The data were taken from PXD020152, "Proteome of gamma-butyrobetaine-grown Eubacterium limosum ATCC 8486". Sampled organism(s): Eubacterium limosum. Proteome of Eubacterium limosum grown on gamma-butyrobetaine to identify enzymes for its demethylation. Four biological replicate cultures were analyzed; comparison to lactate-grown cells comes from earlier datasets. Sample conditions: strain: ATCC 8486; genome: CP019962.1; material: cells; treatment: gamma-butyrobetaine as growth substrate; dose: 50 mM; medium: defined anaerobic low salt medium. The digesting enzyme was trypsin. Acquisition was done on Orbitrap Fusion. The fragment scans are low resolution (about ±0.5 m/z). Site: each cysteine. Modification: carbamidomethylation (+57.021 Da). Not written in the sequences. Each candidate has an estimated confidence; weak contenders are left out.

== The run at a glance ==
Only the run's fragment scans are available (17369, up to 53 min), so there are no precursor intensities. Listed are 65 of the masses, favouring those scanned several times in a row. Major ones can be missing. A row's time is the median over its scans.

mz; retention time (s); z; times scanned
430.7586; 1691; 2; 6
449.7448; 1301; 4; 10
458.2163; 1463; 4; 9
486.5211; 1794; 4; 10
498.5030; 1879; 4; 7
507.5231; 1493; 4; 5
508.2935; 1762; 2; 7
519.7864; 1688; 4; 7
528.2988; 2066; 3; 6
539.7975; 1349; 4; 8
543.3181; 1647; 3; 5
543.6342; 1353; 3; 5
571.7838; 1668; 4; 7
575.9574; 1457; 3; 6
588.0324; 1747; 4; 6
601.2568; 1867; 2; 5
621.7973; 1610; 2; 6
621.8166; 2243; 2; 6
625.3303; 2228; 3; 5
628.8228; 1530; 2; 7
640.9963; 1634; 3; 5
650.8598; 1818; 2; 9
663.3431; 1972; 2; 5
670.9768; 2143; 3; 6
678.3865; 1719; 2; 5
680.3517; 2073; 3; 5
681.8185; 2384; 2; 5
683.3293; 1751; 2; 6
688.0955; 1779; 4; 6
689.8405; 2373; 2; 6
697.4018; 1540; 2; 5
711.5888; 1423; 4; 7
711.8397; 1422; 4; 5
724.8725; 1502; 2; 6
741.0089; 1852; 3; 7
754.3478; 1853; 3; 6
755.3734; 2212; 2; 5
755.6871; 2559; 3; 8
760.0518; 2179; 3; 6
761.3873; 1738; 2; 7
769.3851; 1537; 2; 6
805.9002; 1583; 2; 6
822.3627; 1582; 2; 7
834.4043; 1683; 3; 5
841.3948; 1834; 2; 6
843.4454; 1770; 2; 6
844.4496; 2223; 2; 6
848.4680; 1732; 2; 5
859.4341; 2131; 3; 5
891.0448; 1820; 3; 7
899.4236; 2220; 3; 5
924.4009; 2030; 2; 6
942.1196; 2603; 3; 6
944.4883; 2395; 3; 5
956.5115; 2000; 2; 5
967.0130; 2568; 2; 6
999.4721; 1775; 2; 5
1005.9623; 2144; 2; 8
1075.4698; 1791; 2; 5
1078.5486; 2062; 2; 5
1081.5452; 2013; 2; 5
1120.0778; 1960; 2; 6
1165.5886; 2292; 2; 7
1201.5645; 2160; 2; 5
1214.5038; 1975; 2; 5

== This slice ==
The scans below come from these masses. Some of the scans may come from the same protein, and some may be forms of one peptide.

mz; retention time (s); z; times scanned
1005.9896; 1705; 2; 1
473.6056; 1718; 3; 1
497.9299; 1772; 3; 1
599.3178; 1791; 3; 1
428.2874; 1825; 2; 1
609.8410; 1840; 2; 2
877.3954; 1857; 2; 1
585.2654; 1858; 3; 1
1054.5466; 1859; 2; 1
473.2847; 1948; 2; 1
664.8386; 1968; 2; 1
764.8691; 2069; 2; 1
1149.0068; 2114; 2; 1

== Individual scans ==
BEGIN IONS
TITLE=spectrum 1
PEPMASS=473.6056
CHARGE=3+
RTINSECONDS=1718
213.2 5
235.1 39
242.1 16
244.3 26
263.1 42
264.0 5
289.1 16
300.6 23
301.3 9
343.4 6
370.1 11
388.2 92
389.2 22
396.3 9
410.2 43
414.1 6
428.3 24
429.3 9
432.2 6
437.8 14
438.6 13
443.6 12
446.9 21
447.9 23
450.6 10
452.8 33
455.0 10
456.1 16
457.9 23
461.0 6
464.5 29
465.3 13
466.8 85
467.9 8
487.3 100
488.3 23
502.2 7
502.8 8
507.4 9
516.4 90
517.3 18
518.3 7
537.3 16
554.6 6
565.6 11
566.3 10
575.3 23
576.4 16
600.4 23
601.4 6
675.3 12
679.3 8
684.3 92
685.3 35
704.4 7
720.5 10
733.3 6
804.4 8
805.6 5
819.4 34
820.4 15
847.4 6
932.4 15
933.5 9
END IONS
Labelled peaks: 289.1 = y2 +NR; 388.2 = y3 +V; 487.3 = y4 +V; 244.3 = y4^2; 600.4 = y5 +I; 518.3 = b4; 720.5 = b6 +SD; 819.4 = b7 +V; 410.2 = b7^2; 932.4 = b8 +I; 466.8 = b8^2; 516.4 = b9^2 +V; 566.3 = b10^2 +V; 457.9 = b8-18^2; 507.4 = b9-18^2; 389.2 = y3+i; 488.3 = y4+i; 601.4 = y5+i; 820.4 = b7+i; 933.5 = b8+i
Best match: FKELSDVIVVNR
Posterior probability: 99%
Other contenders: none close
Source protein: UDP-glucose 6-dehydrogenase (B2M23_07255, A0AAC9QTH5)

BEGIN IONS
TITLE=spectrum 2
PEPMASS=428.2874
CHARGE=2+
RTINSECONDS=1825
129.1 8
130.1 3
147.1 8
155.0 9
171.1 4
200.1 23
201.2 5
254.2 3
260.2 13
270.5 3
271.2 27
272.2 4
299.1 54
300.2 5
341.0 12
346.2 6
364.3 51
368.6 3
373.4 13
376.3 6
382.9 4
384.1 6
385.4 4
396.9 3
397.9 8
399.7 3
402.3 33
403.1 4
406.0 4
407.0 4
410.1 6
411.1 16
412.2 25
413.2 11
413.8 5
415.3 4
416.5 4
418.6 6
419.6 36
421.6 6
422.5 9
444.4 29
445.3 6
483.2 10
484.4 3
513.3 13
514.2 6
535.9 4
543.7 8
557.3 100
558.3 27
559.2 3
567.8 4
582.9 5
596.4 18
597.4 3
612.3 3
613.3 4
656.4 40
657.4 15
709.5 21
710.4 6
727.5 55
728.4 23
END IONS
Labelled peaks: 147.1 = y1 +K; 260.2 = y2 +L; 373.4 = y3 +L; 444.4 = y4 +A; 557.3 = y5 +I; 656.4 = y6 +V; 727.5 = y7 +A; 364.3 = y7^2; 200.1 = b3 +GAA; 299.1 = b4 +V; 412.2 = b5 +I; 483.2 = b6 +A; 596.4 = b7 +L; 709.5 = b8 +L; 271.2 = a4; 419.6 = precursor-18^2; 445.3 = y4+i; 558.3 = y5+i; 597.4 = b7+i; 657.4 = y6+i; 728.4 = y7+i
Best match: GAAVIALLK
Posterior probability: 99%
Other contenders: none close
Source protein: 50S ribosomal protein L7 (B2M23_05735, A0AAC9QSU3)

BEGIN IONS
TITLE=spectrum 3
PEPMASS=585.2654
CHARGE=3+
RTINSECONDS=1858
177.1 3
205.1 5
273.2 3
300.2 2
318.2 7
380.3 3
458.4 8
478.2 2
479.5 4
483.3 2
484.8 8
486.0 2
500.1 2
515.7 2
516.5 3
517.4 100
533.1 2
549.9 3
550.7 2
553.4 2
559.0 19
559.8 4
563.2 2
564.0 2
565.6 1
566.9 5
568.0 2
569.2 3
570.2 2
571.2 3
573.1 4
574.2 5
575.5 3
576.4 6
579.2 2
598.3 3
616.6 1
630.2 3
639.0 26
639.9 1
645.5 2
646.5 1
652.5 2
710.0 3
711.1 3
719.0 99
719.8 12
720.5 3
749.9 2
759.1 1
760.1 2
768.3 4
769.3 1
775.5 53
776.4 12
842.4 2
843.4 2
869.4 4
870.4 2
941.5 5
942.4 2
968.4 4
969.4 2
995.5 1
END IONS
Labelled peaks: 458.4 = y8^2; 639.0 = y11^2 +DMD; 719.0 = y12^2 +C; 775.5 = y13^2 +I; 517.4 = y13^3; 205.1 = b2 +GF; 318.2 = b3 +I; 478.2 = b4 +C; 177.1 = a2
Best match: GFICDMDGVIYHGNR
Posterior probability: 99%
Other contenders: none close
Source protein: HAD-IIA family hydrolase (PTZ04_19165, A0ABT5UTT3)

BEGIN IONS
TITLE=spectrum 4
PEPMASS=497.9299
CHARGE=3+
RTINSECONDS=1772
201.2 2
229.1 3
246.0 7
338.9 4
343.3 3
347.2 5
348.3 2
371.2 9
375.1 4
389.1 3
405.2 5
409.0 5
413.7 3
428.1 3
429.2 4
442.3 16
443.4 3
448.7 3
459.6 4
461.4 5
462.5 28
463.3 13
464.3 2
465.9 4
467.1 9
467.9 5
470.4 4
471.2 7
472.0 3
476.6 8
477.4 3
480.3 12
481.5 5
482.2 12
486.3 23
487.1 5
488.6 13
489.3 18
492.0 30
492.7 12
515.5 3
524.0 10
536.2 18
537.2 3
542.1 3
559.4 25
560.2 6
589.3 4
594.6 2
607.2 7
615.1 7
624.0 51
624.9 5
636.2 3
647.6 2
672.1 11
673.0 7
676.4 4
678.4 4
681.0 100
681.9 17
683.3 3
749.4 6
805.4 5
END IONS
Labelled peaks: 462.5 = y4; 676.4 = y6 +TL; 524.0 = y9^2 +LKE; 624.0 = y11^2 +EA; 681.0 = y12^2 +N; 375.1 = b3 +MNE; 672.1 = y12-18^2; 559.4 = b5 or y10^2; 492.0 = precursor-18^3
Best match: MNEALKETLDSIK
Posterior probability: 99%
Other contenders: none close
Source protein: HAD-IIA family hydrolase (PTZ04_19165, A0ABT5UTT3)

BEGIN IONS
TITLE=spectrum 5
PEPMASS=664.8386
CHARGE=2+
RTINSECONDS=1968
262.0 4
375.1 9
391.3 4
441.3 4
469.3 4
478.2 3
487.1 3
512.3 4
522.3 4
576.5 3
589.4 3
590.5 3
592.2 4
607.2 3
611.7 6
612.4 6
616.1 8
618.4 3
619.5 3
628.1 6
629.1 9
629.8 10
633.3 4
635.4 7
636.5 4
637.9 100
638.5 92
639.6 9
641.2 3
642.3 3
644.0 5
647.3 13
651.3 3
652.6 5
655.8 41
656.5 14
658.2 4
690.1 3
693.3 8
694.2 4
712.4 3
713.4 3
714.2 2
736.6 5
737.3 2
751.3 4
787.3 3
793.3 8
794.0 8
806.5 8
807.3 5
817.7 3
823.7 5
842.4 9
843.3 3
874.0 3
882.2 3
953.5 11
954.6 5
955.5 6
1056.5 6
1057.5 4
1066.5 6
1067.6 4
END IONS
Labelled peaks: 391.3 = y3 +SER; 478.2 = y4 +S; 592.2 = y5 +N; 693.3 = y6 +T; 806.5 = y7 +L; 953.5 = y8 +F; 1066.5 = y9 +L; 262.0 = b2 +NF; 375.1 = b3 +L; 522.3 = b4 +F; 635.4 = b5 +L; 618.4 = b5-17; 655.8 = precursor-18^2; 636.5 = b5+i; 694.2 = y6+i; 954.6 = y8+i; 1067.6 = y9+i
Best match: NFLFLTNSSER picked at isotope +1
Posterior probability: 99%
Other contenders: none close
Source protein: HAD-IIA family hydrolase (PTZ04_19165, A0ABT5UTT3)

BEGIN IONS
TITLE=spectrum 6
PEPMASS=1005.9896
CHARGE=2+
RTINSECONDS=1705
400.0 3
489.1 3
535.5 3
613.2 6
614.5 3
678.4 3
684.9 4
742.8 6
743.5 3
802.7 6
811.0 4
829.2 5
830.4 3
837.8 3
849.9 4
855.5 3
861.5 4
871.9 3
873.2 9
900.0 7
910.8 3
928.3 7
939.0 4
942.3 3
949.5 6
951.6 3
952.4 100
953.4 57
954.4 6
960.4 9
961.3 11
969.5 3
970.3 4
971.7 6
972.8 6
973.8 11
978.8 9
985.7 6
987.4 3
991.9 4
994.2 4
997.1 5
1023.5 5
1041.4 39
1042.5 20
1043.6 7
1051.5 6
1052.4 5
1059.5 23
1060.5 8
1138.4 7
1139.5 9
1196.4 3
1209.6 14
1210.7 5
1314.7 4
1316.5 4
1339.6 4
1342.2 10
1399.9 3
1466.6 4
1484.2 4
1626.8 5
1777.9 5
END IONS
Labelled peaks: 613.2 = y5; 952.4 = y8 +PIE; 1051.5 = y9 +V; 1209.6 = y11 +AS; 1466.6 = y13 +QE; 1626.8 = y14 +C; 900.0 = y16^2 +TA; 949.5 = y17^2 +V; 873.2 = b8; 960.4 = b9 +S; 1059.5 = b10 +V; 1777.9 = b16; 942.3 = b9-18; 1041.4 = b10-18; 1139.5 = b11-17; 997.1 = precursor-18^2; 953.4 = y8+i; 1042.5 = b10-18+i; 1052.4 = y9+i; 1060.5 = b10+i; 1210.7 = y11+i
Best match: IVTACQEASVPIESYESK
Posterior probability: 99%
Other contenders: none close
Source protein: 50S ribosomal protein L7 (B2M23_05735, A0AAC9QSU3)

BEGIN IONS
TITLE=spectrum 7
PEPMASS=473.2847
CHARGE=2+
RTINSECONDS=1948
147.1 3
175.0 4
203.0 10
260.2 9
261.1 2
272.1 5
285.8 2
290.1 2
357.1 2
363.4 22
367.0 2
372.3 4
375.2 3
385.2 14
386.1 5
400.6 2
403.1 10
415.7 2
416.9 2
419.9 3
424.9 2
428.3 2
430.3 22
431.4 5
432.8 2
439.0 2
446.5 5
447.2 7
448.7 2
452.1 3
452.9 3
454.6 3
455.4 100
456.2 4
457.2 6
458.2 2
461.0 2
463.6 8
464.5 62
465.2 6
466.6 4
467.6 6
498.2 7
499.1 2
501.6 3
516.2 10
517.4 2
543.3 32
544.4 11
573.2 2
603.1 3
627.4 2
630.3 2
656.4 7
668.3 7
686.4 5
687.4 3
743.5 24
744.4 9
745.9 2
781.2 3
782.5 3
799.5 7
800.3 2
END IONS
Labelled peaks: 147.1 = y1 +K; 260.2 = y2 +I; 430.3 = y4 +GI; 543.3 = y5 +L; 656.4 = y6 +I; 743.5 = y7 +S; 203.0 = b2 +DS; 290.1 = b3 +S; 403.1 = b4 +I; 516.2 = b5 +L; 573.2 = b6 +G; 686.4 = b7 +I; 799.5 = b8 +I; 363.4 = y7-18^2; 385.2 = b4-18; 498.2 = b5-18; 668.3 = b7-18; 175.0 = a2; 464.5 = precursor-18^2; 431.4 = y4+i; 499.1 = b5-18+i; 517.4 = b5+i; 544.4 = y5+i; 687.4 = b7+i; 744.4 = y7+i
Best match: DSSILGIIK
Posterior probability: 99%
Other contenders: none close
Source protein: UDP-glucose 6-dehydrogenase (B2M23_07255, A0AAC9QTH5)

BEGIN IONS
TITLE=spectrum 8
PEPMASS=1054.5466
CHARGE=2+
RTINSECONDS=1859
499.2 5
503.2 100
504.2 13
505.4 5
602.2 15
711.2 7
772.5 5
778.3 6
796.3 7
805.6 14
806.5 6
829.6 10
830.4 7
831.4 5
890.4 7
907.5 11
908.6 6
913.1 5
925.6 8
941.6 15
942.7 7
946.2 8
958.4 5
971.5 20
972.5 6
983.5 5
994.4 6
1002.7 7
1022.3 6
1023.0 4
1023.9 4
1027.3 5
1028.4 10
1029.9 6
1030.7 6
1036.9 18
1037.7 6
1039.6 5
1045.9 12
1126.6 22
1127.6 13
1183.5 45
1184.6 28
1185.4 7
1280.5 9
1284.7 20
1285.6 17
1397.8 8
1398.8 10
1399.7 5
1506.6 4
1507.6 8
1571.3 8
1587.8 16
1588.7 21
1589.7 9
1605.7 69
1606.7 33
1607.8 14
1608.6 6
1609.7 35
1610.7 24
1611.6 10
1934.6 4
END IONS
Labelled peaks: 503.2 = y4; 602.2 = y5 +V; 772.5 = y7 +GL; 829.6 = y8 +G; 958.4 = y9 +E; 1126.6 = y11 +PA; 1183.5 = y12 +G; 1284.7 = y13 +T; 1397.8 = y14 +L; 1609.7 = y16 +PD; 805.6 = y16^2; 913.1 = y18^2 +TN; 499.2 = b5; 711.2 = b7 +PD; 925.6 = b9 +LT; 1506.6 = b16; 1605.7 = b17 +V; 907.5 = b9-18; 1587.8 = b17-18; 1588.7 = b17-17; 941.6 = y19^2 or y9-17; 504.2 = y4+i; 1127.6 = y11+i; 1184.6 = y12+i; 1285.6 = y13+i; 1589.7 = b17-17+i; 1606.7 = b17+i; 1610.7 = y16+i
Best match: LIGTNPDLTGPAEGGLVPACR
Posterior probability: 99%
Other contenders: none close
Source protein: HAD-IIA family hydrolase (PTZ04_19165, A0ABT5UTT3)

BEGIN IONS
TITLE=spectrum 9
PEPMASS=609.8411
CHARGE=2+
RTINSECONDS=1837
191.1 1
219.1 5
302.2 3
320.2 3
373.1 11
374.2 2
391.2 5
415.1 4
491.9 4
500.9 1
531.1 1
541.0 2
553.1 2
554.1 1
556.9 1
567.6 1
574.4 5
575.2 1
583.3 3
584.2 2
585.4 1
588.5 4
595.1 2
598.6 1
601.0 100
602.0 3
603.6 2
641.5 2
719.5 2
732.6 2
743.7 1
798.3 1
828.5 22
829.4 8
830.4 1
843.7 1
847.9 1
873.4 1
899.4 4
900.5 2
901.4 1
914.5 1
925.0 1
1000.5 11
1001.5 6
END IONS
Labelled peaks: 828.5 = y8; 899.4 = y9 +A; 1000.5 = y10 +T; 574.4 = y11^2 +F; 219.1 = b2 +AF; 320.2 = b3 +T; 391.2 = b4 +A; 491.9 = y10-18^2; 302.2 = b3-18; 373.1 = b4-18; 583.3 = b6-18; 601.0 = precursor-18^2; 374.2 = b4-18+i; 829.4 = y8+i; 900.5 = y9+i; 1001.5 = y10+i
Best match: AFTAPIELATGK
Posterior probability: 99%
Other contenders: none close
Source protein: HAD-IIA family hydrolase (PTZ04_19165, A0ABT5UTT3)

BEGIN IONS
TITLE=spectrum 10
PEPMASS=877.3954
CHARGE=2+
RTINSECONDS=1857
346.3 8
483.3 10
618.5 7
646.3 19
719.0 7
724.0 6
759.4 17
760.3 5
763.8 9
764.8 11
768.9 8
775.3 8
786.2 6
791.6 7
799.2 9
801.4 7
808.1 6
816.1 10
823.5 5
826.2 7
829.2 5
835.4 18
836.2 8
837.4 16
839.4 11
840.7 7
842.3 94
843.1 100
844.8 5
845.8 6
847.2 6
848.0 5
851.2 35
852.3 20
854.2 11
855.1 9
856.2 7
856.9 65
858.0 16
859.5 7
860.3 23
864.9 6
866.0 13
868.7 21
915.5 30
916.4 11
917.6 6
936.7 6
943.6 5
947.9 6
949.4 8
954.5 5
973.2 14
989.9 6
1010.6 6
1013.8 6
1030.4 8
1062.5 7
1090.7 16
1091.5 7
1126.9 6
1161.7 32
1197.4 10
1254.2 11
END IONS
Labelled peaks: 346.3 = y3 +GNR; 483.3 = y4 +H; 646.3 = y5 +Y; 759.4 = y6 +I; 915.5 = y8 +GV; 1161.7 = y10 +MD; 719.0 = y12^2 +CD; 775.3 = y13^2 +I; 839.4 = b7; 868.7 = precursor-18^2; 760.3 = y6+i; 916.4 = y8+i
Best match: GFICDMDGVIYHGNR
Posterior probability: 99%
Other contenders: none close
Source protein: HAD-IIA family hydrolase (PTZ04_19165, A0ABT5UTT3)

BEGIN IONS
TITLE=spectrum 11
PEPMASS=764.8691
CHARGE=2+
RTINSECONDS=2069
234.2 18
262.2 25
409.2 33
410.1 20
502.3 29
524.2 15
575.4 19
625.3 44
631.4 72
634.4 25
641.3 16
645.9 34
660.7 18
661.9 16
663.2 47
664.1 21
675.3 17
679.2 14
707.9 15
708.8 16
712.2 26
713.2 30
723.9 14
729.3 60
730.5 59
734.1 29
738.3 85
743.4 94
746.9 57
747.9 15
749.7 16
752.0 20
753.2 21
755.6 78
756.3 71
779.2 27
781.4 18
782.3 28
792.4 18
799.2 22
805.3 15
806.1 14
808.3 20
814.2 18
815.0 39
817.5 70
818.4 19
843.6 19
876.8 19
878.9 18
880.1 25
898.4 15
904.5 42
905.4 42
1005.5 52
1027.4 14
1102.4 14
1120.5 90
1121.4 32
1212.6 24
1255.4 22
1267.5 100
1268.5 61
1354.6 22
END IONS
Labelled peaks: 502.3 = y4; 631.4 = y5 +E; 817.5 = y7 +SV; 904.5 = y8 +S; 1005.5 = y9 +T; 1120.5 = y10 +D; 1267.5 = y11 +F; 634.4 = y11^2; 707.9 = y12^2 +F; 262.2 = b2 +NF; 409.2 = b3 +F; 524.2 = b4 +D; 625.3 = b5 +T; 712.2 = b6 +S; 799.2 = b7 +S; 898.4 = b8 +V; 1027.4 = b9 +E; 1255.4 = b11 +DI; 1354.6 = b12 +V; 782.3 = b7-17; 234.2 = a2; 755.6 = precursor-18^2; 818.4 = y7+i; 1121.4 = y10+i; 1268.5 = y11+i
Best match: NFFDTSSVEDIVR
Posterior probability: 99%
Other contenders: none close
Source protein: UDP-glucose 6-dehydrogenase (B2M23_07255, A0AAC9QTH5)

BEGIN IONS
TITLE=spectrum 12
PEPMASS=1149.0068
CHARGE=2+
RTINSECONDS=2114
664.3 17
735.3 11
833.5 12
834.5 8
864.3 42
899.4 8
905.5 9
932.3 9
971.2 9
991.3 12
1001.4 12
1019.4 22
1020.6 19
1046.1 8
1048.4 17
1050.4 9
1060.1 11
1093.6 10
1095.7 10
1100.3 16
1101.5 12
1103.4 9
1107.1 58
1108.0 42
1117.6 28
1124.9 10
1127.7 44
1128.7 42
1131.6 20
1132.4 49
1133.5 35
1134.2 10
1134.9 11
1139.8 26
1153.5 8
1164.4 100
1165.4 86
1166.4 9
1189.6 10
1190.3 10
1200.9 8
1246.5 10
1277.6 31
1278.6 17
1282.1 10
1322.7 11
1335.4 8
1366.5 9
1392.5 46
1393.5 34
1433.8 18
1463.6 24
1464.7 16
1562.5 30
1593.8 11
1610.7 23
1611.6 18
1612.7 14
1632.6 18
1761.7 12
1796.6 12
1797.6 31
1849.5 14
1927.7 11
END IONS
Labelled peaks: -
Best match: no confident match

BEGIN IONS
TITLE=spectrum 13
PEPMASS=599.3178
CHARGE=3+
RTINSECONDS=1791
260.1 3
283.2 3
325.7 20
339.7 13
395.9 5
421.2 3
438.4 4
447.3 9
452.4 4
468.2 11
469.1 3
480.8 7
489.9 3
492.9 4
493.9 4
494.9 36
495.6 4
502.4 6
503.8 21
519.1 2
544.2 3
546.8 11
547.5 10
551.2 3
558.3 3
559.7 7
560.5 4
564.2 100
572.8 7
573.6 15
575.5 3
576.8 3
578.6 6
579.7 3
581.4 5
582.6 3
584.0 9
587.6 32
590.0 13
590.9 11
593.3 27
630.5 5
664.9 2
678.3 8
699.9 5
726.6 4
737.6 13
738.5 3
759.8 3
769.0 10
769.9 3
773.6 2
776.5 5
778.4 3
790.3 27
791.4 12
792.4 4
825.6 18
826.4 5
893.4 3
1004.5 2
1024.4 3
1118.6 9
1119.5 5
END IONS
Labelled peaks: 260.1 = y2 +LK; 502.4 = y4 +EI; 630.5 = y5 +Q; 790.3 = y6 +C; 452.4 = y7^2 +I; 1004.5 = y8 +T; 1118.6 = y9 +N; 664.9 = y11^2 +PI; 468.2 = b4; 678.3 = b6 +PI; 339.7 = b6^2; 893.4 = b8 +NT; 447.3 = b8^2; 503.8 = b9^2 +I; 584.0 = b10^2 +C; 769.0 = b13^2 +QEI; 825.6 = b14^2 +L; 494.9 = b9-18^2; 593.3 = precursor-18^3; 469.1 = b4+i; 791.4 = y6+i; 1119.5 = y9+i
Best match: HTTQPINTICQEILK
Posterior probability: 99%
Other contenders: none close
Source protein: Serine/threonine protein phosphatase (B2M23_07915, A0AAC9W294)

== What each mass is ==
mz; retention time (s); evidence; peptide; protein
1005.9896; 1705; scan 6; IVTACQEASVPIESYESK; 50S ribosomal protein L7 (A0AAC9QSU3)
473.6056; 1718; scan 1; FKELSDVIVVNR; UDP-glucose 6-dehydrogenase (A0AAC9QTH5)
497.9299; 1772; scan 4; MNEALKETLDSIK; HAD-IIA family hydrolase (A0ABT5UTT3)
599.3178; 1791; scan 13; HTTQPINTICQEILK; Serine/threonine protein phosphatase (A0AAC9W294)
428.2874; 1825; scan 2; GAAVIALLK; 50S ribosomal protein L7 (A0AAC9QSU3)
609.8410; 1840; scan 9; AFTAPIELATGK; HAD-IIA family hydrolase (A0ABT5UTT3)
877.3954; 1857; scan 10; GFICDMDGVIYHGNR; HAD-IIA family hydrolase (A0ABT5UTT3)
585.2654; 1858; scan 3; GFICDMDGVIYHGNR; HAD-IIA family hydrolase (A0ABT5UTT3)
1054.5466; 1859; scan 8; LIGTNPDLTGPAEGGLVPACR; HAD-IIA family hydrolase (A0ABT5UTT3)
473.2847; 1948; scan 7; DSSILGIIK; UDP-glucose 6-dehydrogenase (A0AAC9QTH5)
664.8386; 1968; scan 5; NFLFLTNSSER picked at isotope +1; HAD-IIA family hydrolase (A0ABT5UTT3)
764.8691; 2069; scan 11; NFFDTSSVEDIVR; UDP-glucose 6-dehydrogenase (A0AAC9QTH5)
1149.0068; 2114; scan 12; unknown; -

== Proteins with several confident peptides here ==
- Scans 1, 7 and 11: 3 peptides of UDP-glucose 6-dehydrogenase (B2M23_07255, A0AAC9QTH5). These scans cover residues 90-102, 315-323 and 356-367 of its 388 residues.
- Scans 2 and 6: 2 peptides of 50S ribosomal protein L7 (B2M23_05735, A0AAC9QSU3). These scans cover residues 42-59 and 71-79 of its 79 residues.
- Scans 3, 4, 5, 8, 9 and 10: 5 peptides of HAD-IIA family hydrolase (PTZ04_19165, A0ABT5UTT3). These scans cover residues 1-28, 46-56 and 150-182 of its 263 residues.